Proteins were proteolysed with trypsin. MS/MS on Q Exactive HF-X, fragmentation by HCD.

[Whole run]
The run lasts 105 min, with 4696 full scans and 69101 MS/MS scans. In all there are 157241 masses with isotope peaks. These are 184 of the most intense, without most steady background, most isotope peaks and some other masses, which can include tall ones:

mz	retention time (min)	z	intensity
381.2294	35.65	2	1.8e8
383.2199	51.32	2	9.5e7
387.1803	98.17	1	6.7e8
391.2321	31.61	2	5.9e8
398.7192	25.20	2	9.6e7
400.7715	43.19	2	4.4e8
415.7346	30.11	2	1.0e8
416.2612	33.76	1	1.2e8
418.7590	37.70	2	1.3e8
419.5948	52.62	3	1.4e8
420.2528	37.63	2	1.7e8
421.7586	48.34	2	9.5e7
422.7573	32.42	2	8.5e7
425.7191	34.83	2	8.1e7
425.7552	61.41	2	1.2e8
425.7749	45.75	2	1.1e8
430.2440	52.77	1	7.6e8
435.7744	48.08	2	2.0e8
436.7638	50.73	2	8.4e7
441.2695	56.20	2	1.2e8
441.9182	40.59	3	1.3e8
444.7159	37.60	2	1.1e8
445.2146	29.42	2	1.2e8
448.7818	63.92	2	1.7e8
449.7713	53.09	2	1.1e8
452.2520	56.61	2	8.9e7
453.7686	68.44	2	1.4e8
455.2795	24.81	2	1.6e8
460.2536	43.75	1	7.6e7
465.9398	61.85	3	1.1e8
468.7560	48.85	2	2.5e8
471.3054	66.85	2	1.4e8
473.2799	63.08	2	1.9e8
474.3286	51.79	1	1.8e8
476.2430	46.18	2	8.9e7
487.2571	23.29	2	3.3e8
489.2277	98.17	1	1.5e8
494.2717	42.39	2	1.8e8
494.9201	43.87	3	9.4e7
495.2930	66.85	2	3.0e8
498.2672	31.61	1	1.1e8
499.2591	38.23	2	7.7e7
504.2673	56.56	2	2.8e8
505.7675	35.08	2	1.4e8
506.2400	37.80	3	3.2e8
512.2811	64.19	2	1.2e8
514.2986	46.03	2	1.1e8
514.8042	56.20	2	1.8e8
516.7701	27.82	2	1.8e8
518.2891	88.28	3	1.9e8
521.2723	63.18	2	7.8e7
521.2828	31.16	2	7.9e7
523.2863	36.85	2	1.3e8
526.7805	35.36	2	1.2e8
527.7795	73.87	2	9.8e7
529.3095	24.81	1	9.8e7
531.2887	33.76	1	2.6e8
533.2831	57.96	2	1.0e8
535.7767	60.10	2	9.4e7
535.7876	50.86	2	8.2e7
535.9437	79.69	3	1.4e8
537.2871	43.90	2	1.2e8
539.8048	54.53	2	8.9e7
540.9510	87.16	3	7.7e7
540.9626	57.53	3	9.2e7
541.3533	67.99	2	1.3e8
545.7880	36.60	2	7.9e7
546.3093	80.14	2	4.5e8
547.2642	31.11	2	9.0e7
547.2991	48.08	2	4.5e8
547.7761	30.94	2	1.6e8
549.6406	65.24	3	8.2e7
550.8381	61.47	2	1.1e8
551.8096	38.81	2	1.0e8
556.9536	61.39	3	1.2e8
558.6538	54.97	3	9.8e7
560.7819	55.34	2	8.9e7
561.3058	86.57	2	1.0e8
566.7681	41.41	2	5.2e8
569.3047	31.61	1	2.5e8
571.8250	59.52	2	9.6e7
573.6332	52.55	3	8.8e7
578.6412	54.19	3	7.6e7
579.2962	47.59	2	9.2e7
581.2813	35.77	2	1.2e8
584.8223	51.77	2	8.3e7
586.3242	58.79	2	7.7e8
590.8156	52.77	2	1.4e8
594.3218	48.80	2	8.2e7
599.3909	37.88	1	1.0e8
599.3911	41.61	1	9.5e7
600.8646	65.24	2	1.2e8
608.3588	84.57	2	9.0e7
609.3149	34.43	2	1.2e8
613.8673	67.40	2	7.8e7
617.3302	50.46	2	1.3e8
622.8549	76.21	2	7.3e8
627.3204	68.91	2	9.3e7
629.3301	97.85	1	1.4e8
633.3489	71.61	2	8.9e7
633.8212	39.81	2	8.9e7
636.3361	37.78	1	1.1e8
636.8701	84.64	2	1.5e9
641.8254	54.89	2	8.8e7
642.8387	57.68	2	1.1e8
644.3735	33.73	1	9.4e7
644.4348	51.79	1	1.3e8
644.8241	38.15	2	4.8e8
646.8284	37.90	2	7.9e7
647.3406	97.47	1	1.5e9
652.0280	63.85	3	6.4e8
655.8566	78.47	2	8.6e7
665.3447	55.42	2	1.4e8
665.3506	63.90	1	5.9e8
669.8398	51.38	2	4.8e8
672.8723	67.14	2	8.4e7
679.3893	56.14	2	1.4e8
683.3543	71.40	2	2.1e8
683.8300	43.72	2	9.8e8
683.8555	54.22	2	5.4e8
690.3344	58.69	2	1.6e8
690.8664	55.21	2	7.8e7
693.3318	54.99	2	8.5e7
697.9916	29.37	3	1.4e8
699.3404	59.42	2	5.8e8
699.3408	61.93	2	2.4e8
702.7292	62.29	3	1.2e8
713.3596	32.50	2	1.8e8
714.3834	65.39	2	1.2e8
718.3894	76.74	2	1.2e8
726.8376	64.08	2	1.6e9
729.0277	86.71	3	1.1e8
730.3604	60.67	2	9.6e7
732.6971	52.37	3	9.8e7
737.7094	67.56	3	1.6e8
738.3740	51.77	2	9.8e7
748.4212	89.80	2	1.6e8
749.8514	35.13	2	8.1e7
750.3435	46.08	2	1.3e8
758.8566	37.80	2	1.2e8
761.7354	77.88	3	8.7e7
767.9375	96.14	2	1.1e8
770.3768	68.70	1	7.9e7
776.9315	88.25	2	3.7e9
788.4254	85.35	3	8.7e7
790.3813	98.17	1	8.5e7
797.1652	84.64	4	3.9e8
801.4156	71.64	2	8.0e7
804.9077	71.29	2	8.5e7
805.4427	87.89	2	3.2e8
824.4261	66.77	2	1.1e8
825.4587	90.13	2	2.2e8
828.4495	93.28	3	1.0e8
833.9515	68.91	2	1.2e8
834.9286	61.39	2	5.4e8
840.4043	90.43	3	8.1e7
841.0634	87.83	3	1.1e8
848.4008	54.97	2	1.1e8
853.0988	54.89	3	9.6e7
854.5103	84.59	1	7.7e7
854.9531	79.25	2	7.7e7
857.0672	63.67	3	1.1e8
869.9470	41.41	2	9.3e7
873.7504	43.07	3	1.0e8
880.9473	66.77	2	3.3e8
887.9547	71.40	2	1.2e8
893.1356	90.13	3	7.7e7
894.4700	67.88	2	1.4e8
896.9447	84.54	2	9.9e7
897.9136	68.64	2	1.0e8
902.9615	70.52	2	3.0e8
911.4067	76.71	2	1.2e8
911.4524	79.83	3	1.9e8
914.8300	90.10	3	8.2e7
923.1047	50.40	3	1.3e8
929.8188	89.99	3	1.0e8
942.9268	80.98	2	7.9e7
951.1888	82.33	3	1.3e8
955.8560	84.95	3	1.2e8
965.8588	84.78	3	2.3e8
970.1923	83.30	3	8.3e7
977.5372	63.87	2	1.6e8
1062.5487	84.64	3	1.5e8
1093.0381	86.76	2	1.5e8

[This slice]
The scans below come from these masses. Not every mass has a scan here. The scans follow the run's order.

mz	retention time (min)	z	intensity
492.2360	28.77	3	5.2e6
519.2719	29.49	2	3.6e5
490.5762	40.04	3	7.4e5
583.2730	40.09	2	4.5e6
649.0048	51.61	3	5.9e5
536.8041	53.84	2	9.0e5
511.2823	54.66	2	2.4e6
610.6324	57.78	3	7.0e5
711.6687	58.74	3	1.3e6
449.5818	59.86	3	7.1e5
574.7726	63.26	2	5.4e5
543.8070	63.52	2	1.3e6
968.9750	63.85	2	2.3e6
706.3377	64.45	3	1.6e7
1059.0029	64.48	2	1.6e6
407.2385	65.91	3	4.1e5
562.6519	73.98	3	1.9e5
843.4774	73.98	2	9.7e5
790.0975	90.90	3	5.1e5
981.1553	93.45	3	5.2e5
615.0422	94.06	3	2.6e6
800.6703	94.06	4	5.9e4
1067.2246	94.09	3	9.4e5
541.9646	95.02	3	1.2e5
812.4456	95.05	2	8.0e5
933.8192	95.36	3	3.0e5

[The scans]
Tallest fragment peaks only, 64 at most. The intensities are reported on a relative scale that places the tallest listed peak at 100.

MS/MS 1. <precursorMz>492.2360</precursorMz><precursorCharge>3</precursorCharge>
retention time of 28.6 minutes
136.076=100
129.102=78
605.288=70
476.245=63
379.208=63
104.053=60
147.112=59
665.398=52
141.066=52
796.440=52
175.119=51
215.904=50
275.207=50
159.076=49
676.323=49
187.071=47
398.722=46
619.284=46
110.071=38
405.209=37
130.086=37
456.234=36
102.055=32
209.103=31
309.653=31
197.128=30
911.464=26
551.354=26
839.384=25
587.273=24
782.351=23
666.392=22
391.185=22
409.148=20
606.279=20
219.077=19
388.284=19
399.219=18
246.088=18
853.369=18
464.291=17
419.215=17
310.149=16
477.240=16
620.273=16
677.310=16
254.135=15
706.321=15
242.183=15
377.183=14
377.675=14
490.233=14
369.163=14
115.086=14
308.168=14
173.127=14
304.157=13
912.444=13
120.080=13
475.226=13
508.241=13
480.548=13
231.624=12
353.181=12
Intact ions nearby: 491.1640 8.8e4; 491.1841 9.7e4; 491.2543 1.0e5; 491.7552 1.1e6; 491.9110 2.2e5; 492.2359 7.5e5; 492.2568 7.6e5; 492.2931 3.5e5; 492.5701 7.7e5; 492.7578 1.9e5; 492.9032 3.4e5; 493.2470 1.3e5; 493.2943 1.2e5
Annotation: no ion series assigned
Rank 1: unidentified

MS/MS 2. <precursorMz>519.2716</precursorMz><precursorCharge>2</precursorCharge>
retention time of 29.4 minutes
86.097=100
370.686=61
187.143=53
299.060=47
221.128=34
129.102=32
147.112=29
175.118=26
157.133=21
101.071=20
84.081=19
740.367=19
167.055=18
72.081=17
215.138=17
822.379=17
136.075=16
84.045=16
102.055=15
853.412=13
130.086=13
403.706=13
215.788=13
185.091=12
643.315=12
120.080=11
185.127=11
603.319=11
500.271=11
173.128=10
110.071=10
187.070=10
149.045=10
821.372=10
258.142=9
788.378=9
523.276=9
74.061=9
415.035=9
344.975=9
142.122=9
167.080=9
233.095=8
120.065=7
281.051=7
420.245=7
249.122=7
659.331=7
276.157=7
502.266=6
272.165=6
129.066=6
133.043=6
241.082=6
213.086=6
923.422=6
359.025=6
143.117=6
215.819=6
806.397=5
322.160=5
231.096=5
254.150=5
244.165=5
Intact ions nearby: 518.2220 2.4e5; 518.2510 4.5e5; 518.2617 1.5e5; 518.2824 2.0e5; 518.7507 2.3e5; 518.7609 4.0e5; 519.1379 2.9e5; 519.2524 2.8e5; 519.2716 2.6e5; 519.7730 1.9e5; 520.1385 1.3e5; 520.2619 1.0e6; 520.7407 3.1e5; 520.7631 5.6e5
Annotation:
- 175.12: y(1) +R
- 502.27: y(4) +AQQ
- 603.32: y(5) +T
- 853.41: y(7) +SY
- 185.13: b(2) +AL
- 254.15: b(3)-18
- 157.13: a(2)
- 244.17: a(3)
- 74.06: immonium T
- 84.05: immonium Q-17
- 86.10: immonium L/I
- 101.07: immonium Q
- 136.08: immonium Y
Rank 1: ALSYTAQQR
Assignment confidence: very strong, 99%

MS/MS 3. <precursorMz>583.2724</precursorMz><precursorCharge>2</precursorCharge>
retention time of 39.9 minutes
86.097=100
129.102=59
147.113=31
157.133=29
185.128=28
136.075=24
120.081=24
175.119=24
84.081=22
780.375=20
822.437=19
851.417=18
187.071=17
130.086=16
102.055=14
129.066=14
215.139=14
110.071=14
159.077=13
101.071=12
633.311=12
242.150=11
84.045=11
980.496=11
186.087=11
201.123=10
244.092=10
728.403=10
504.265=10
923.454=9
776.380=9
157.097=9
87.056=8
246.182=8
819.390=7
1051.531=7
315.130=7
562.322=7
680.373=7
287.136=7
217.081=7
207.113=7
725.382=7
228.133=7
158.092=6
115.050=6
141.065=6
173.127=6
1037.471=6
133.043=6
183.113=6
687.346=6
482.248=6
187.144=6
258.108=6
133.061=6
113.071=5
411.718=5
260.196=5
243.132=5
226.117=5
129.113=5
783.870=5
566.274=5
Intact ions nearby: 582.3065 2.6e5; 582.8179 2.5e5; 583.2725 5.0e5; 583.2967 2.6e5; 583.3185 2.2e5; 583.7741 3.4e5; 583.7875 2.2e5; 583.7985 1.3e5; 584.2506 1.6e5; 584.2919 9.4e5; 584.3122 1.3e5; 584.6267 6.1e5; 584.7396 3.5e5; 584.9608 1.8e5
Annotation:
- 147.11: y(1) +K
- 246.18: y(2) +V
- 504.27: y(4) +EE
- 633.31: y(5) +E
- 780.38: y(6) +F
- 851.42: y(7) +A
- 1037.47: y(9) +GE
- 129.07: b(2) +AG
- 186.09: b(3) +G
- 315.13: b(4) +E
- 129.10: y(1)-18
- 130.09: y(1)-17
- 101.07: a(2)
- 158.09: a(3)
- 287.14: a(4)
- 244.09: int GGE
- 258.11: int GEA
- 84.05: immonium E-18
- 84.08: immonium K-17
- 102.06: immonium E
- 120.08: immonium F
Rank 1: AGGEAFEEEVK
Assignment confidence: very strong, 99%

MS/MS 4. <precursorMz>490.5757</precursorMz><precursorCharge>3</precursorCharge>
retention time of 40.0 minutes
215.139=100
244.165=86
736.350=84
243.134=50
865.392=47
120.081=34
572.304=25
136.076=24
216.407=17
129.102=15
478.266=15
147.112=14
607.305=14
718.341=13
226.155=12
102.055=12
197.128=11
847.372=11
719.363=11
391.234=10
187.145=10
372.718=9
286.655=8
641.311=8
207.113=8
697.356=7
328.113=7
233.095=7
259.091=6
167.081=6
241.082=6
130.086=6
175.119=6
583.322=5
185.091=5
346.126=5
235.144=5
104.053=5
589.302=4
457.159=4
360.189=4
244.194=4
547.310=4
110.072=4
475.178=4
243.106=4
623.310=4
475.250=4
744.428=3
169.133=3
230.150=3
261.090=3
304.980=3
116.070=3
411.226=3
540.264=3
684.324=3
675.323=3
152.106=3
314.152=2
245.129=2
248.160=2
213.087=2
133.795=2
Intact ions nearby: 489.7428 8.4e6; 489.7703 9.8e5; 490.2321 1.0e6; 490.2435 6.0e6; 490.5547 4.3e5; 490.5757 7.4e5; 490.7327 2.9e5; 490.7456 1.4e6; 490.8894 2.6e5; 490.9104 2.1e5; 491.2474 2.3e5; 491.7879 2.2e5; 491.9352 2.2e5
Annotation:
- 147.11: y(1) +K
- 248.16: y(2) +T
- 411.23: y(3) +Y
- 540.26: y(4) +E
- 641.31: y(5) +T
- 684.32: y(11)^2
- 215.14: b(2) +TI
- 583.32: b(5) +RPD
- 697.36: b(6) +N
- 129.10: y(1)-18
- 130.09: y(1)-17
- 230.15: y(2)-18
- 116.07: y(2)-17^2
- 623.31: y(5)-18
- 675.32: y(11)-18^2
- 197.13: b(2)-18
- 187.15: a(2)
- 102.06: immonium E
- 104.05: immonium M
- 136.08: immonium Y
Rank 1: TIRPDNMTEYTK at M+1
Assignment confidence: very strong, 99%

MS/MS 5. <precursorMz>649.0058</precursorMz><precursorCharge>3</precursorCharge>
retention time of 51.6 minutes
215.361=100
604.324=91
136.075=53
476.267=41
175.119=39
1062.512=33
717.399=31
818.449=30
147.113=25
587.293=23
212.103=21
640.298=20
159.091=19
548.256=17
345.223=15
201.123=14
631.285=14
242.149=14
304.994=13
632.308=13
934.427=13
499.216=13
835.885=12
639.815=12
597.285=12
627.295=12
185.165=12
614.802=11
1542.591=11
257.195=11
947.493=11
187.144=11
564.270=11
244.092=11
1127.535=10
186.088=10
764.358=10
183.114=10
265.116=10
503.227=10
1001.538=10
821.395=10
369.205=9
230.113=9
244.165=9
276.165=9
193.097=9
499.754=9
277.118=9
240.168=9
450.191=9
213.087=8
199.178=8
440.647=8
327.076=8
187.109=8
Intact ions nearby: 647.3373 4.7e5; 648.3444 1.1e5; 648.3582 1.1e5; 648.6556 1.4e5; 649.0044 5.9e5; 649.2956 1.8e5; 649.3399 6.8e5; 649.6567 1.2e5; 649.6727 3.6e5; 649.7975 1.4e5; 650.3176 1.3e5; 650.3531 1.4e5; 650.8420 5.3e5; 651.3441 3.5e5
Annotation:
- 175.12: y(1) +R
- 345.22: y(3) +GI
- 476.27: y(4) +M
- 604.32: y(5) +Q
- 717.40: y(6) +I
- 818.45: y(7) +T
- 947.49: y(8) +E
- 1062.51: y(9) +D
- 257.20: b(2) +KK
- 499.75: b(8)^2
- 1127.54: b(9) +E
- 564.27: b(9)^2
- 614.80: b(10)^2 +T
- 587.29: y(5)-17
- 835.89: y(14)-18^2
- 240.17: b(2)-17
- 369.21: b(6)-18^2
- 212.10: int PN
- 230.11: int TQ
- 242.15: int IQ
- 244.09: int QD
- 159.09: immonium W
Rank 1: KKPNWTQDETIQMGIR
Assignment confidence: very strong, 99%

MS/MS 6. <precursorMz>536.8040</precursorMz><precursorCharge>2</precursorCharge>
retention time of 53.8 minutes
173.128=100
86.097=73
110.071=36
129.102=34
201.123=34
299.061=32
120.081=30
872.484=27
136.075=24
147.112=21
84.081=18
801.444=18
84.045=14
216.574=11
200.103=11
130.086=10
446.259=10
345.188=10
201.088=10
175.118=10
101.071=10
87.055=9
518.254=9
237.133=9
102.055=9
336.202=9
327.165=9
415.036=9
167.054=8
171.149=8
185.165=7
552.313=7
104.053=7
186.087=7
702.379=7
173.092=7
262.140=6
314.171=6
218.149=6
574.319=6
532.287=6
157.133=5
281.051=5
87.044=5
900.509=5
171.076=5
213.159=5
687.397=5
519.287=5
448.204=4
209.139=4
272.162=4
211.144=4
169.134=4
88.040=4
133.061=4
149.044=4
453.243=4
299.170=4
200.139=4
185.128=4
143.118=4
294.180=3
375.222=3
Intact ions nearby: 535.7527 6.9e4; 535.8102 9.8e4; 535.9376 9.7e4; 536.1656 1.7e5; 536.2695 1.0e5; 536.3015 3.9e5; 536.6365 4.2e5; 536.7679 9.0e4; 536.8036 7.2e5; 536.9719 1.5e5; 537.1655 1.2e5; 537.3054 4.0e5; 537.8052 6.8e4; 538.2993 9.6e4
Annotation:
- 147.11: y(1) +K
- 262.14: y(2) +D
- 375.22: y(3) +L
- 446.26: y(4) +A
- 574.32: y(5) +Q
- 687.40: y(6) +L
- 801.44: y(7) +N
- 872.48: y(8) +A
- 201.12: b(2) +SI
- 272.16: b(3) +A
- 129.10: y(1)-18
- 130.09: y(1)-17
- 173.13: a(2)
- 157.13: int IA-28
- 185.13: int IA
- 186.09: int AN
- 200.10: int QA
- 299.17: int IAN
- 84.05: immonium Q-17
- 84.08: immonium K-17
- 86.10: immonium L/I
- 87.06: immonium N
- 88.04: immonium D
- 101.07: immonium Q
Rank 1: SIANLQALDK
Assignment confidence: very strong, 99%

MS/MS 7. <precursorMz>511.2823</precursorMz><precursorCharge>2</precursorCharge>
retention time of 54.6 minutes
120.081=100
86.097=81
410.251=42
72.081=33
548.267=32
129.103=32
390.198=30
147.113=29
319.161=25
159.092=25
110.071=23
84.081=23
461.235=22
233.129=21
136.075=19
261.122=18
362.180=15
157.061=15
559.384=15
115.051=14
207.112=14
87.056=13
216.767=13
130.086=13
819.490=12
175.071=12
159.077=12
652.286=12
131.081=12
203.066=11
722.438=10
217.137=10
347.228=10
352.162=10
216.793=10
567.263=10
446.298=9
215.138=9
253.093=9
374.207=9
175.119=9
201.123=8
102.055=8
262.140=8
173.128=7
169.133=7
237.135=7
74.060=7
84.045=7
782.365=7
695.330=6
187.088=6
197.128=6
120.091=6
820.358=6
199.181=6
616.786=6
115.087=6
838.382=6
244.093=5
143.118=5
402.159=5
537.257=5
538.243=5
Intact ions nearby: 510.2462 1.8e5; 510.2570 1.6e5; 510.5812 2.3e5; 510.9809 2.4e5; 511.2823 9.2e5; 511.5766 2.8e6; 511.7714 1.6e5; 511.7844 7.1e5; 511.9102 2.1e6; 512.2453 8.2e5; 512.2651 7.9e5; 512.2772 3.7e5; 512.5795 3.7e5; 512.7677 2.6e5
Annotation:
- 147.11: y(1) +K
- 347.23: y(3) +IS
- 446.30: y(4) +V
- 559.38: y(5) +L
- 722.44: y(6) +Y
- 819.49: y(7) +P
- 410.25: y(7)^2
- 203.07: b(2) +SD
- 129.10: y(1)-18
- 130.09: y(1)-17
- 215.14: y(4)-17^2
- 175.07: a(2)
- 374.21: int PYL
- 72.08: immonium V
- 84.08: immonium K-17
- 86.10: immonium L/I
- 136.08: immonium Y
Rank 1: SDPYLVISK
Assignment confidence: very strong, 99%
Another precursor seems to contribute: GGWVHDVSFSAAGDK (3+, m/z 511.58): b(2) 115.05, y(2) 262.14, y(3) 319.16, y(4) 390.20, y(5) 461.24, b(5) 537.26, y(6) 548.27, b(6) 652.29, y(7) 695.33, y(8) 782.37, b(8) 838.38

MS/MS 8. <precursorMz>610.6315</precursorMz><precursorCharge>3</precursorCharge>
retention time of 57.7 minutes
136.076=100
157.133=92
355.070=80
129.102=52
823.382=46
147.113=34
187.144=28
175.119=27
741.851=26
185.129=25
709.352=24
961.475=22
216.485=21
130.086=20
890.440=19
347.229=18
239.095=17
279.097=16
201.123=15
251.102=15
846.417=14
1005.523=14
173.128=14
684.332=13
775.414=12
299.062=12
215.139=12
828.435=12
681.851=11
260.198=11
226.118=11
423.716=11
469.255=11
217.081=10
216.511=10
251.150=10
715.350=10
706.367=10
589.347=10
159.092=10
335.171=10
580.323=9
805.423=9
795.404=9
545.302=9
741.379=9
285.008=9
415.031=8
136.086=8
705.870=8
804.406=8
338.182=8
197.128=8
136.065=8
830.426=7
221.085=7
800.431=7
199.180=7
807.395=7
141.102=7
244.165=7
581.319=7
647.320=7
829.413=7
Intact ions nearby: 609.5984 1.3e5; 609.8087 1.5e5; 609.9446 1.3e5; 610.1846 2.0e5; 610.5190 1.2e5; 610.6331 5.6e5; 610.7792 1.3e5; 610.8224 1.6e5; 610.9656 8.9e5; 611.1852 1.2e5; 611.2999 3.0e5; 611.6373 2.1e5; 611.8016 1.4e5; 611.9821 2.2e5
Annotation: no ion series assigned
Rank 1: unidentified

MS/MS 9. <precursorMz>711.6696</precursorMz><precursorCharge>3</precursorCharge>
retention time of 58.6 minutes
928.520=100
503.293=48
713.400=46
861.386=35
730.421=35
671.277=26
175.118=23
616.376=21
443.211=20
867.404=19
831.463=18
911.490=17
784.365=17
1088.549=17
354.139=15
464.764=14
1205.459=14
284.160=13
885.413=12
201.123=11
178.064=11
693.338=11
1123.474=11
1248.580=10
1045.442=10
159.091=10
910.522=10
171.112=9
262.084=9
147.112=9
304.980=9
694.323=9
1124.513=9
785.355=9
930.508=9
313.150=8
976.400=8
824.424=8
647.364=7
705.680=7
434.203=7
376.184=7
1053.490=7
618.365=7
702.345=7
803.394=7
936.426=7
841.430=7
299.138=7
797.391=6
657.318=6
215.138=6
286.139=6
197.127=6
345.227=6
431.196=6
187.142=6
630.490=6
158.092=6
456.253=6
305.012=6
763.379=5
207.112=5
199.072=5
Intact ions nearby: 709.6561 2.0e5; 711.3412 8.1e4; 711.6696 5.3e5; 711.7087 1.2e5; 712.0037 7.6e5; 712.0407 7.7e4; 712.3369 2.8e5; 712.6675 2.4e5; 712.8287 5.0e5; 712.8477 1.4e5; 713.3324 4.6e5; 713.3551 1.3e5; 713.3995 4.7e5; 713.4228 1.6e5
Annotation:
- 175.12: y(1) +R
- 345.23: y(3) +GL
- 503.29: y(5) +GT
- 616.38: y(6) +L
- 730.42: y(7) +N
- 831.46: y(8) +T
- 928.52: y(9) +P
- 464.76: y(9)^2
- 1088.55: y(10) +C(+57.02)
- 1248.58: y(11) +C(+57.02)
- 354.14: b(3) +TDH
- 671.28: b(6) +LGM(+15.99)
- 784.37: b(7) +I
- 885.41: b(8) +T
- 443.21: b(8)^2
- 1045.44: b(9) +C(+57.02)
- 158.09: y(1)-17
- 911.49: y(9)-17
- 456.25: y(9)-17^2
- 199.07: b(2)-18
- 867.40: b(8)-18
- 434.20: b(8)-18^2
- 171.11: int LG
- 187.14: int IT-28
- 197.13: int IT-18
- 215.14: int IT
- 262.08: int TC(+57.02)
- 313.15: int PTN
Rank 1: TDHLGM(+15.99)ITC(+57.02)C(+57.02)PTNLGTGLR
Assignment confidence: very strong, 99%

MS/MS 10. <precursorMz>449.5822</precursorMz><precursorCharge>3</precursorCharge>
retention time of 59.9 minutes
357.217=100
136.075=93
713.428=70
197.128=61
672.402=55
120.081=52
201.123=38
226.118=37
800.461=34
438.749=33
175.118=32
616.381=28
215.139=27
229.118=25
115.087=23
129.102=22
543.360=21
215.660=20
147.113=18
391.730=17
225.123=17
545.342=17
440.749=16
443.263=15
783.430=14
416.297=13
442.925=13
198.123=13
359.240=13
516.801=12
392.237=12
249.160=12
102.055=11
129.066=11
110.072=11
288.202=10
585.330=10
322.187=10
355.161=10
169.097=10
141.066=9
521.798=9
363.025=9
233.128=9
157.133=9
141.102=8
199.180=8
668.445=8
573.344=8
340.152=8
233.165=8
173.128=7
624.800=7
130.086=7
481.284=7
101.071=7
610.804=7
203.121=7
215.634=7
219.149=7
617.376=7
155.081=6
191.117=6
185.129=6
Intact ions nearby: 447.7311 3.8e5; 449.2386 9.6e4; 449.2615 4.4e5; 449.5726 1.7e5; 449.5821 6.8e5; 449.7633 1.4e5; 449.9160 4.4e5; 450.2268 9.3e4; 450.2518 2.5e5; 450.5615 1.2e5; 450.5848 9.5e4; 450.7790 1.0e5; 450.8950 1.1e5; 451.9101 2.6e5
Annotation:
- 147.11: y(1) +K
- 416.30: y(3) +LR
- 616.38: y(5) +E(+14.02)G
- 713.43: y(6) +P
- 357.22: y(6)^2
- 438.75: y(7)^2 +Y
- 129.10: y(1)-18
- 130.09: y(1)-17
- 225.12: b(2)-18
- 340.15: b(3)-18
- 102.06: a(1)
- 215.14: a(2)
- 136.08: immonium Y
Rank 1: ELDLYPE(+14.02)GLRK
Assignment confidence: moderate, 70%
Could also be: ELDLYPEGLR(+14.02)K [very weak, 15%]

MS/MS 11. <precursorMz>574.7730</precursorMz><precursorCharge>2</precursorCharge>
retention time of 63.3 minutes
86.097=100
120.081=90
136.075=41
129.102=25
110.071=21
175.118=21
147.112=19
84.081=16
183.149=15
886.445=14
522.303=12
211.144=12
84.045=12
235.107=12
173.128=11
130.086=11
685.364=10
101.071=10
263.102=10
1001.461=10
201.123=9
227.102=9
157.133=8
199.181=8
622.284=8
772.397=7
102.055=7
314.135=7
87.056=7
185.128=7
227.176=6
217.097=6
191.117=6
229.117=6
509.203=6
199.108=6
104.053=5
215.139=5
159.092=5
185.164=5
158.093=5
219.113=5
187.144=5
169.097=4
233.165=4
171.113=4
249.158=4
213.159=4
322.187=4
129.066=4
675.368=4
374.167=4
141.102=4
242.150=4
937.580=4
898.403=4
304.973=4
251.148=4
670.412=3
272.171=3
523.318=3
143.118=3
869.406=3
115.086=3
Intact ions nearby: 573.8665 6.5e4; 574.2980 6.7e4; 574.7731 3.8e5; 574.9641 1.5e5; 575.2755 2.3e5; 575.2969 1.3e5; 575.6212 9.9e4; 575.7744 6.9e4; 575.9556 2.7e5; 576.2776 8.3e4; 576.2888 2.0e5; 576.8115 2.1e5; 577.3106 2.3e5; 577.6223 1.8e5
Annotation:
- 175.12: y(1) +R
- 322.19: y(2) +F
- 522.30: y(4) +SL
- 685.36: y(5) +Y
- 772.40: y(6) +S
- 886.45: y(7) +N
- 1001.46: y(8) +D
- 263.10: b(2) +FD
- 158.09: y(1)-17
- 869.41: y(7)-17
- 235.11: a(2)
- 173.13: int SL-28
- 201.12: int SL
- 86.10: immonium L/I
- 87.06: immonium N
- 120.08: immonium F
- 136.08: immonium Y
Rank 1: FDNSYSLFR
Assignment confidence: very strong, 99%

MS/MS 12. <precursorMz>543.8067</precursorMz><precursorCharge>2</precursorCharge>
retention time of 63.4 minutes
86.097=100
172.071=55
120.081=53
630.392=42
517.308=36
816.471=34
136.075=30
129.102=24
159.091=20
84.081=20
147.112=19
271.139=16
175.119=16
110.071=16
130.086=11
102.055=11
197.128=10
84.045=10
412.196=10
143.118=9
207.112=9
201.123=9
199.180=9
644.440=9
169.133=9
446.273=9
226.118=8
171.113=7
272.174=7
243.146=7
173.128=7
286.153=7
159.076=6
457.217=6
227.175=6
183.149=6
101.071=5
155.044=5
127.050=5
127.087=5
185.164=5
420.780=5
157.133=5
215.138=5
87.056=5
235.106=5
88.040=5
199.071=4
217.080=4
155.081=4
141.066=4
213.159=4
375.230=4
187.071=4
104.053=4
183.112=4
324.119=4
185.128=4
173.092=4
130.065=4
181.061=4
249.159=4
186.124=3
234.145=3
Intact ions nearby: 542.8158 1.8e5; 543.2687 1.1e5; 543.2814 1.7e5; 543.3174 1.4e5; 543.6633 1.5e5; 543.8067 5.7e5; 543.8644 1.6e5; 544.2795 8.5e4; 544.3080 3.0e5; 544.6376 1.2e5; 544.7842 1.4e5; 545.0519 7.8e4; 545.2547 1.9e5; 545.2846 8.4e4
Annotation:
- 175.12: y(1) +R
- 375.23: y(3) +VT
- 446.27: y(4) +A
- 517.31: y(5) +A
- 630.39: y(6) +I
- 816.47: y(7) +W
- 172.07: b(2) +GN
- 271.14: b(3) +V
- 457.22: b(4) +W
- 155.04: b(2)-17
- 243.15: a(3)
- 143.12: int AV-28
- 157.13: int IA-28
- 171.11: int AV
- 173.13: int VT-28
- 183.11: int VT-18
- 185.13: int IA
- 201.12: int VT
- 286.15: int VW
- 86.10: immonium L/I
- 87.06: immonium N
- 159.09: immonium W
Rank 1: GNVWIAAVTR
Assignment confidence: very strong, 99%

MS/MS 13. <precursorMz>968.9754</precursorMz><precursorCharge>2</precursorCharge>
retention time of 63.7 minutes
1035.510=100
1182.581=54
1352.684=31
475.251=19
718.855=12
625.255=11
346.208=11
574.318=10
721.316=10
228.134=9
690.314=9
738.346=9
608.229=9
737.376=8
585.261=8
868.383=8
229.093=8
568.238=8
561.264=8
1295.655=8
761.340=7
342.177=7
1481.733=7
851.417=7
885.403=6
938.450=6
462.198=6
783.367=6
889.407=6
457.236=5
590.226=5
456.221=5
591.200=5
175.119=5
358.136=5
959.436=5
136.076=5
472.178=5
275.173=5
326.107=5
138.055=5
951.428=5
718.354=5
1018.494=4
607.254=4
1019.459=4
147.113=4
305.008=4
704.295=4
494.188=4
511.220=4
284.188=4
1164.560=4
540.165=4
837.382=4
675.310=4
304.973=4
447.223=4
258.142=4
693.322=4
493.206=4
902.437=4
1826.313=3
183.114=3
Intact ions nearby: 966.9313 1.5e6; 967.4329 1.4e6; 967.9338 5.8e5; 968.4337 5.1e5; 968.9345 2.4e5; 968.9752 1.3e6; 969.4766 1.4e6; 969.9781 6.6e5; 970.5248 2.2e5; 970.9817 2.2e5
Annotation:
- 147.11: y(1) +K
- 275.17: y(2) +Q
- 346.21: y(3) +A
- 475.25: y(4) +E
- 574.32: y(5) +V
- 737.38: y(6) +Y
- 851.42: y(7) +N
- 938.45: y(8) +S
- 1035.51: y(9) +P
- 1182.58: y(10) +F
- 1295.66: y(11) +L
- 1352.68: y(12) +G
- 1481.73: y(13) +E
- 228.13: b(2) +LN
- 342.18: b(3) +N
- 456.22: b(4) +N
- 585.26: b(5) +E
- 902.44: b(8) +GLF
- 258.14: y(2)-17
- 457.24: y(4)-18
- 1164.56: y(10)-18
- 568.24: b(5)-17
- 625.26: b(6)-17
- 738.35: b(7)-17
- 885.40: b(8)-17
- 229.09: int NN
- 358.14: int NNE
- 447.22: int EGLF
- 462.20: int PSNY
- 472.18: int NNNE
- 561.26: int PSNYV
- 690.31: int PSNYVE
- 136.08: immonium Y
Rank 1: LNNNEGLFPSNYVEAQK
Assignment confidence: very strong, 99%

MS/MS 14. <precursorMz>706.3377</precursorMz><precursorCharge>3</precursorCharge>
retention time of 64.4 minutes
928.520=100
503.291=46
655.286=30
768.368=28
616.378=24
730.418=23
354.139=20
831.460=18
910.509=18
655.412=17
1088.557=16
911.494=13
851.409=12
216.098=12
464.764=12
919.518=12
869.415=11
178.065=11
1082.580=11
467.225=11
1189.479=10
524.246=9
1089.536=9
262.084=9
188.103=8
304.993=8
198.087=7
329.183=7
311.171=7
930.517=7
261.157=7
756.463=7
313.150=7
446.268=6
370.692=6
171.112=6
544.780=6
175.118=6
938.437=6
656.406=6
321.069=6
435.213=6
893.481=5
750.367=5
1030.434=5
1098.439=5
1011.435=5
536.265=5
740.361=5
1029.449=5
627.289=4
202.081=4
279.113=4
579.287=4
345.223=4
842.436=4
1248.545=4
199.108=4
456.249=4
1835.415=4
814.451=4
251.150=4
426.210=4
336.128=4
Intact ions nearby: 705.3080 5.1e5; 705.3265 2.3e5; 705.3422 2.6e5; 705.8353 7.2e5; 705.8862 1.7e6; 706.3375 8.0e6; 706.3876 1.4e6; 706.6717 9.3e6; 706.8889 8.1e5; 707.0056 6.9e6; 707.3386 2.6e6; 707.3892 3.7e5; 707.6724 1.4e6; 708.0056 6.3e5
Relative to scan 9, this peptide measures about 16.00 Da lighter. The peaks in common include that scan's y(3), y(5), y(6), y(7), y(8), y(9), y(9)^2 and y(10). Shifted by that mass, divided by the ion's charge: that scan's b(6) to 655.29, b(7) to 768.37, b(8) to 869.42, b(8)^2 to 435.21, b(9) to 1029.45.
Annotation:
- 175.12: y(1) +R
- 345.22: y(3) +GL
- 446.27: y(4) +T
- 503.29: y(5) +G
- 616.38: y(6) +L
- 730.42: y(7) +N
- 831.46: y(8) +T
- 928.52: y(9) +P
- 464.76: y(9)^2
- 1088.56: y(10) +C(+57.02)
- 544.78: y(10)^2
- 354.14: b(3) +TDH
- 467.23: b(4) +L
- 524.25: b(5) +G
- 655.29: b(6) +M
- 768.37: b(7) +I
- 869.42: b(8) +T
- 435.21: b(8)^2
- 1029.45: b(9) +C(+57.02)
- 1189.48: b(10) +C(+57.02)
- 814.45: y(8)-17
- 910.51: y(9)-18
- 911.49: y(9)-17
- 456.25: y(9)-17^2
- 536.27: y(10)-17^2
- 336.13: b(3)-18
- 750.37: b(7)-18
- 851.41: b(8)-18
- 426.21: b(8)-18^2
- 1011.44: b(9)-18
- 627.29: a(6)
- 171.11: int LG
- 188.10: int TN-28
- 198.09: int TN-18
- 199.11: int PT
- 216.10: int TN
- 251.15: int HL
- 262.08: int TC(+57.02)
- 311.17: int TNL-18
- 313.15: int PTN
- 321.07: int C(+57.02)C(+57.02)
- 329.18: int TNL
Rank 1: TDHLGMITC(+57.02)C(+57.02)PTNLGTGLR
Assignment confidence: very strong, 99%

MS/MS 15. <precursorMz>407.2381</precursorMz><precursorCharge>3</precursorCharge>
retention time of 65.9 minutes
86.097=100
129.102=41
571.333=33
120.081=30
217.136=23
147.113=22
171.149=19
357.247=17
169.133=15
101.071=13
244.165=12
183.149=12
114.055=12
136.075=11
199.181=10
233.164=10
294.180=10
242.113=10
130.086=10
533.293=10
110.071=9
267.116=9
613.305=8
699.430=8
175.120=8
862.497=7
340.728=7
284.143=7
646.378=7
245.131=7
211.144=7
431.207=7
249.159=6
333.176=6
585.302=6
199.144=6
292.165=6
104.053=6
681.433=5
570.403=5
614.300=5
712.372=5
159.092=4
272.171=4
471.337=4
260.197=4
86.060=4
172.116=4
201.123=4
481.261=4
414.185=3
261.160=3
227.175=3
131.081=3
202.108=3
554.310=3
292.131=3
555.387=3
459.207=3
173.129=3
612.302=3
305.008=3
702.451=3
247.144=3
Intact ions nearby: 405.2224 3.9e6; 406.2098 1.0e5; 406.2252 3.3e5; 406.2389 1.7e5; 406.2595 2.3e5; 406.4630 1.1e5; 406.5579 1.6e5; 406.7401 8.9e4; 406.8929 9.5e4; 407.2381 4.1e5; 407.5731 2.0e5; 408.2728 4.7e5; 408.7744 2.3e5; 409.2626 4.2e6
Annotation:
- 175.12: y(1) +R
- 571.33: y(4) +PIW
- 699.43: y(5) +K
- 862.50: y(6) +Y
- 245.13: b(2) +IM
- 554.31: y(4)-17
- 217.14: a(2)
- 86.10: immonium L/I
- 104.05: immonium M
- 136.08: immonium Y
- 159.09: immonium W
Rank 1: IMLYKPIWR
Assignment confidence: very strong, 99%

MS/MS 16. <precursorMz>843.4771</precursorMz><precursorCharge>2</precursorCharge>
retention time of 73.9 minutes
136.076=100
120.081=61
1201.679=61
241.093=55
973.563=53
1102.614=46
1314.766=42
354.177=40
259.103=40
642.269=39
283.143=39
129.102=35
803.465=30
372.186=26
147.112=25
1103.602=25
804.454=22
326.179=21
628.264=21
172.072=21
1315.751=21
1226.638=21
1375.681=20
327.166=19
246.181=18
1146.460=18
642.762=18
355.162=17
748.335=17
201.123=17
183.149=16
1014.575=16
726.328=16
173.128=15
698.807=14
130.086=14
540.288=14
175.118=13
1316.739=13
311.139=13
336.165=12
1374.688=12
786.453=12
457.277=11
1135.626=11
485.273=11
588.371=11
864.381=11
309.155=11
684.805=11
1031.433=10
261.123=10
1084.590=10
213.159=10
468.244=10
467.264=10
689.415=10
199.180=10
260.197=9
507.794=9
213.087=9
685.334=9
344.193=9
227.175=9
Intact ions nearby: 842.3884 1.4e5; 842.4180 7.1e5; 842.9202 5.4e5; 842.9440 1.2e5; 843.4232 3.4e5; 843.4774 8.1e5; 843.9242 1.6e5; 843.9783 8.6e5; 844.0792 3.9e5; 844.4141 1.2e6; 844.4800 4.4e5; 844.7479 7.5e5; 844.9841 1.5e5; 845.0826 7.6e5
Annotation:
- 147.11: y(1) +K
- 246.18: y(2) +V
- 588.37: y(6)
- 689.42: y(7) +T
- 803.47: y(8) +N
- 973.56: y(10) +GI
- 1102.61: y(11) +E
- 1201.68: y(12) +V
- 1314.77: y(13) +I
- 172.07: b(2) +GN
- 259.10: b(3) +S
- 372.19: b(4) +I
- 485.27: b(5) +I
- 129.10: y(1)-18
- 130.09: y(1)-17
- 1084.59: y(11)-18
- 241.09: b(3)-18
- 354.18: b(4)-18
- 355.16: b(4)-17
- 467.26: b(5)-18
- 468.24: b(5)-17
- 344.19: a(4)
- 457.28: a(5)
Rank 1: GNSIIVEGINTGTAIVK
Assignment confidence: very strong, 98%

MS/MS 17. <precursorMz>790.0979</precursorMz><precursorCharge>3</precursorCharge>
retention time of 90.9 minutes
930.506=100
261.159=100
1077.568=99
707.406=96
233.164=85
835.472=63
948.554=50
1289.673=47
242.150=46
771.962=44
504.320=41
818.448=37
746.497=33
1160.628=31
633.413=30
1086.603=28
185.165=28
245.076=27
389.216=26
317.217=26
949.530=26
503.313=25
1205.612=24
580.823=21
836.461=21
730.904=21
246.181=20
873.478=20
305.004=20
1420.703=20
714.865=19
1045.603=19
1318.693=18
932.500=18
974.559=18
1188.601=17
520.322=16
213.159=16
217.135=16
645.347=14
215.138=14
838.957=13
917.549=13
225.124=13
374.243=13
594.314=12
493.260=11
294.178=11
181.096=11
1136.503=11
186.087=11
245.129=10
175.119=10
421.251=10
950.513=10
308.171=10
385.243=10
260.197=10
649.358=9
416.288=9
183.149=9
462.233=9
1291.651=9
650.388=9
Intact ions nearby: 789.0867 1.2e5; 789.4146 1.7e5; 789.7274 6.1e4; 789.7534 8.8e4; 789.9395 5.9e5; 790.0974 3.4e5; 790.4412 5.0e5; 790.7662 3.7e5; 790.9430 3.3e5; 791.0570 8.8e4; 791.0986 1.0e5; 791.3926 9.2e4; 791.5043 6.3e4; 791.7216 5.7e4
Annotation: no ion series assigned
Rank 1: unassigned

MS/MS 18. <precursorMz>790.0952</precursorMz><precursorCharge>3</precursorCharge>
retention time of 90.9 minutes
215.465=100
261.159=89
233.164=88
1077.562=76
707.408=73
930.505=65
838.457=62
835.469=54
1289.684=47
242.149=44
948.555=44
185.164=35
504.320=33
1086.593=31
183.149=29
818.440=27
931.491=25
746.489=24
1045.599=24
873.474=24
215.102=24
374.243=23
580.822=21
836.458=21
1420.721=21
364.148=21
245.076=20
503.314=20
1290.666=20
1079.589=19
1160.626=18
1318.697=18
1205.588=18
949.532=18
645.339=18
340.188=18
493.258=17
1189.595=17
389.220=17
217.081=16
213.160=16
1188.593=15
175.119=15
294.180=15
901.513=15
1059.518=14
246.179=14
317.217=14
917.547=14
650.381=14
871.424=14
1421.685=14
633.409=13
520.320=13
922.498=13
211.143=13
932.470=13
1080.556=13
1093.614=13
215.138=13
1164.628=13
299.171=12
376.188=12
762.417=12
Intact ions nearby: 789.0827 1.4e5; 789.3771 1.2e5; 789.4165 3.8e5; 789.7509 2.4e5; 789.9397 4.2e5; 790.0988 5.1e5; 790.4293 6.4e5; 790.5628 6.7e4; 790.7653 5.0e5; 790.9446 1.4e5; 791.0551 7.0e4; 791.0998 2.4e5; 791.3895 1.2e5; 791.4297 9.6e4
Annotation: no ion series assigned
Rank 1: unknown

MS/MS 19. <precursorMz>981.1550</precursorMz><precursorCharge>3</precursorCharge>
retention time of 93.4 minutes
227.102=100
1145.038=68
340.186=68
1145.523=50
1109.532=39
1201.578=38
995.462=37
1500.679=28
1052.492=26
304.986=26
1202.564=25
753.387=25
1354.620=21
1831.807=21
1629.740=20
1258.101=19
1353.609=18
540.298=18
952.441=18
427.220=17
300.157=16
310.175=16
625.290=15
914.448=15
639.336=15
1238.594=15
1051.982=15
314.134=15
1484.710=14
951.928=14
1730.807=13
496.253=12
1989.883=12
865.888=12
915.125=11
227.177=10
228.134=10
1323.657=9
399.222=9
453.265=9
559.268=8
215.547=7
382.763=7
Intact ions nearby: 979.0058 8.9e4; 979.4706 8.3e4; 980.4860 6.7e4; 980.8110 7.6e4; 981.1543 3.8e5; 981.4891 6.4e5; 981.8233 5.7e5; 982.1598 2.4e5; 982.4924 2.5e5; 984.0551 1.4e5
Annotation:
- 310.18: y(2) +YK
- 496.25: y(3) +W
- 625.29: y(4) +E
- 753.39: y(5) +K
- 1238.59: y(9)
- 1353.61: y(10) +D
- 1500.68: y(11) +F
- 1629.74: y(12) +E
- 1730.81: y(13) +T
- 865.89: y(13)^2
- 1831.81: y(14) +T
- 951.93: y(15)^2 +A
- 1989.88: y(16) +S
- 995.46: y(16)^2
- 1051.98: y(17)^2 +L
- 1109.53: y(18)^2 +D
- 1145.04: y(19)^2 +A
- 1201.58: y(20)^2 +L
- 1258.10: y(21)^2 +I
- 427.22: b(4)
- 540.30: b(5) +I
- 399.22: a(4)
- 227.10: int PE
- 314.13: int SPE
- 340.19: int PEI
- 453.27: int PEIL
- 1052.49: y(17)^2 isotope
- 1354.62: y(10) isotope
Rank 1: LSPEILADLSATTEFDENEIKEWYK
Assignment confidence: very strong, 99%

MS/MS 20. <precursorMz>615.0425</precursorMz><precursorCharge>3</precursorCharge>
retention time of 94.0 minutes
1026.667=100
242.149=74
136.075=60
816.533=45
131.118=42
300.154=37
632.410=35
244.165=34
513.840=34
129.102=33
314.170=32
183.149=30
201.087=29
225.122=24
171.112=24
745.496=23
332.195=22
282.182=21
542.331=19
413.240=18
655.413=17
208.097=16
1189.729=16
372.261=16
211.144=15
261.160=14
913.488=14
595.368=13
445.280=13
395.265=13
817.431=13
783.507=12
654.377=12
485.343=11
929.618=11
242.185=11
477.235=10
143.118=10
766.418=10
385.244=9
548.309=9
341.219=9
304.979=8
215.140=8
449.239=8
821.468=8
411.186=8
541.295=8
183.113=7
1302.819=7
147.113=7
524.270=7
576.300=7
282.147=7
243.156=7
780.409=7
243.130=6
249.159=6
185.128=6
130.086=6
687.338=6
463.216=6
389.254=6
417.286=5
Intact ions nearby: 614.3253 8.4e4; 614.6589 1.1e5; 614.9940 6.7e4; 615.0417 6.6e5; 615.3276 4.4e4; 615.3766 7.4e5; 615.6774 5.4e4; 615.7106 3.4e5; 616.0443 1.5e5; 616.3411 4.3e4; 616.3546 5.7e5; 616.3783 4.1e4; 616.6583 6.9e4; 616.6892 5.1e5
Annotation: no ion series assigned
Rank 1: no confident match

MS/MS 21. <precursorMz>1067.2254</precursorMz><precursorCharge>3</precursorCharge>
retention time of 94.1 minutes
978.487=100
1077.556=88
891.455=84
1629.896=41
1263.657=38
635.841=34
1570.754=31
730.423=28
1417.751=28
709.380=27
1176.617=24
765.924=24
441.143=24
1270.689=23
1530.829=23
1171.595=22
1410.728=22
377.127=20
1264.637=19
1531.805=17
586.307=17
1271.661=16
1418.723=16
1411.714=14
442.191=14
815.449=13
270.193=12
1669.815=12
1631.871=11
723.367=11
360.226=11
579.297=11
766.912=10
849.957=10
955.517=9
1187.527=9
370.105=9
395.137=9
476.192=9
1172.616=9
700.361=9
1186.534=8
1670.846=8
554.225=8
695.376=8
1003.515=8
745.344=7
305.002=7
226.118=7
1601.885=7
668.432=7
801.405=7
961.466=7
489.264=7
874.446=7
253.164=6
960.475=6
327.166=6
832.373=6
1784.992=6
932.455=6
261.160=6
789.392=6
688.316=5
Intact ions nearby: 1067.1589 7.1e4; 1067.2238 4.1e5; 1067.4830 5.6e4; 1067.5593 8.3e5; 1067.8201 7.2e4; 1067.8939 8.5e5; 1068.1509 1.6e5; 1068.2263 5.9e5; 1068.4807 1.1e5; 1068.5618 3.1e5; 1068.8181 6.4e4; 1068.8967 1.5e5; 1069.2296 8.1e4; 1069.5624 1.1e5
Annotation:
- 360.23: y(3) +NVK
- 489.26: y(4) +E
- 723.37: y(6) +SF
- 891.46: y(8) +PA
- 978.49: y(9) +S
- 1077.56: y(10) +V
- 1176.62: y(11) +V
- 1263.66: y(12) +S
- 1410.73: y(13) +F
- 1570.75: y(14) +C(+57.02)
- 1669.82: y(15) +V
- 270.19: b(2) +LR
- 730.42: b(6)
- 955.52: b(8) +PQ
- 1171.60: b(10) +TD
- 586.31: b(10)^2
- 1270.69: b(11) +V
- 635.84: b(11)^2
- 1417.75: b(12) +F
- 709.38: b(12)^2
- 1530.83: b(13) +L
- 765.92: b(13)^2
- 1629.90: b(14) +V
- 815.45: b(14)^2
- 960.48: y(9)-18
- 961.47: y(9)-17
- 253.16: b(2)-17
- 700.36: b(12)-18^2
- 1003.52: b(17)-18^2
- 1411.71: b(25)-18^2
- 226.12: int PQ
- 261.16: int FL
- 327.17: int PQT
- 377.13: int C(+57.02)FS-18
- 395.14: int C(+57.02)FS
- 442.19: int PQTD
Rank 1: LRPLSYPQTDVFLVC(+57.02)FSVVSPASFENVK
Assignment confidence: very strong, 99%

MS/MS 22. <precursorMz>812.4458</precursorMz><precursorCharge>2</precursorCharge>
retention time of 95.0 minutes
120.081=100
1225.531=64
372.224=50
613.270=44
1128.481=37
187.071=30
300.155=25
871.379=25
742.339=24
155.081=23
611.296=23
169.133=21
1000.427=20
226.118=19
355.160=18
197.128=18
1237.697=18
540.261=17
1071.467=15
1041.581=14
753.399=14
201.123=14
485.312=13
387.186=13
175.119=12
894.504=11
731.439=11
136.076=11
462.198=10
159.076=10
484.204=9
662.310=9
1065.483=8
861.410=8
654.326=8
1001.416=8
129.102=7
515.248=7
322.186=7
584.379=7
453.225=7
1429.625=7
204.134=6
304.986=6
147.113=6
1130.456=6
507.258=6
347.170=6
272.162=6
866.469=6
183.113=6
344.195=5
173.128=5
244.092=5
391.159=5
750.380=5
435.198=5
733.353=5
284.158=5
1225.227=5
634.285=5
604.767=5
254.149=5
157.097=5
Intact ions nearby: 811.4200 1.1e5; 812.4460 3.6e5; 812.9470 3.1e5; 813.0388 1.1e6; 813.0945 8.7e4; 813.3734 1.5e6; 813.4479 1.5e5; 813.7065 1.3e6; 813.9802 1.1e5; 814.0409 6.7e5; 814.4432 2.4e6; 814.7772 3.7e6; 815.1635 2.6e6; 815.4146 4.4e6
Annotation:
- 147.11: y(1) +K
- 204.13: y(2) +G
- 372.22: y(4) +PA
- 485.31: y(5) +L
- 584.38: y(6) +V
- 731.44: y(7) +F
- 894.50: y(8) +Y
- 1041.58: y(9) +F
- 1237.70: y(11) +PV
- 187.07: b(2) +DA
- 300.16: b(3) +L
- 387.19: b(4) +S
- 129.10: y(1)-18
- 159.08: a(2)
- 272.16: a(3)
- 226.12: int PAG
- 284.16: int SPV
- 344.20: int PVF
- 507.26: int PVFY
- 654.33: int PVFYF
- 753.40: int PVFYFV
- 120.08: immonium F
- 136.08: immonium Y
Rank 1: DALSPVFYFVLPAGK
Assignment confidence: very strong, 99%

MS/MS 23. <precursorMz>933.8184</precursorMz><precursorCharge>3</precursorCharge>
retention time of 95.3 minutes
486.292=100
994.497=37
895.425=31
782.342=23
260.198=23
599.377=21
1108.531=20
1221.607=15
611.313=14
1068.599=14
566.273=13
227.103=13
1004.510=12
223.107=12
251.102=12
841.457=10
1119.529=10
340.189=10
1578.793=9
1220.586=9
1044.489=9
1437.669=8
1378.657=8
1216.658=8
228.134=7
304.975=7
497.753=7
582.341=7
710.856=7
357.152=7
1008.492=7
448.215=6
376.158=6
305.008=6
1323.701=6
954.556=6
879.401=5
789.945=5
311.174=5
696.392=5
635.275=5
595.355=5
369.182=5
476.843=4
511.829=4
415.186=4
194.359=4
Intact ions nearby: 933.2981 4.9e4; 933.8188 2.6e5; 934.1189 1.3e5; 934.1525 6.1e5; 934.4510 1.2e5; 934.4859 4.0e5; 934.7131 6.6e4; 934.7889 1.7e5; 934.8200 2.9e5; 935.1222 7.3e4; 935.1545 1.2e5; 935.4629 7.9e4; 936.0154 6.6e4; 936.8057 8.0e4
Annotation:
- 260.20: y(2) +LK
- 486.29: y(4) +PE
- 599.38: y(5) +L
- 954.56: y(8) +NQI
- 1068.60: y(9) +N
- 1578.79: y(13)
- 566.27: b(6)
- 782.34: b(8) +SE
- 895.43: b(9) +L
- 448.22: b(9)^2
- 994.50: b(10) +V
- 497.75: b(10)^2
- 1108.53: b(11) +N
- 1221.61: b(12) +L
- 611.31: b(12)^2
- 1437.67: b(14) +TD
- 1044.49: b(19)^2
- 582.34: y(5)-17
- 227.10: int PE
- 228.13: int NL
- 357.15: int NNQ
- 376.16: int FNN
Rank 1: HGATQASELVNLTDFFNNQILPELK
Assignment confidence: very strong, 99%

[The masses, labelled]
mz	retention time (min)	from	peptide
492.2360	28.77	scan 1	unknown
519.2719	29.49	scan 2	ALSYTAQQR
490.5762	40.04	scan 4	TIRPDNMTEYTK at M+1
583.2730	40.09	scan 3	AGGEAFEEEVK
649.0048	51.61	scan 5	KKPNWTQDETIQMGIR
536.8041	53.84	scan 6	SIANLQALDK
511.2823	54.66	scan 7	SDPYLVISK
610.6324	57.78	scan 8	unknown
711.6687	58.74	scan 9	TDHLGM(+15.99)ITC(+57.02)C(+57.02)PTNLGTGLR
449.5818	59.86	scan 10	ELDLYPE(+14.02)GLRK (site uncertain)
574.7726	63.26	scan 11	FDNSYSLFR
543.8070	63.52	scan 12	GNVWIAAVTR
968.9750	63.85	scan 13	LNNNEGLFPSNYVEAQK
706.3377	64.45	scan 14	TDHLGMITC(+57.02)C(+57.02)PTNLGTGLR
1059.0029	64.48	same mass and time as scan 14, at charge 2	TDHLGMITC(+57.02)C(+57.02)PTNLGTGLR
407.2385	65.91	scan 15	IMLYKPIWR
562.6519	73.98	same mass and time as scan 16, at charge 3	GNSIIVEGINTGTAIVK
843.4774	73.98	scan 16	GNSIIVEGINTGTAIVK
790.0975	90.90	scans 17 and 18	unknown
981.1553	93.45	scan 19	LSPEILADLSATTEFDENEIKEWYK
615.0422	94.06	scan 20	unknown
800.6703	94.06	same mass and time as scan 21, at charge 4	LRPLSYPQTDVFLVC(+57.02)FSVVSPASFENVK
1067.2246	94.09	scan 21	LRPLSYPQTDVFLVC(+57.02)FSVVSPASFENVK
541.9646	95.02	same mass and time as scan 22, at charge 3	DALSPVFYFVLPAGK
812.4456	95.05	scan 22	DALSPVFYFVLPAGK
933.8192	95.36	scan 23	HGATQASELVNLTDFFNNQILPELK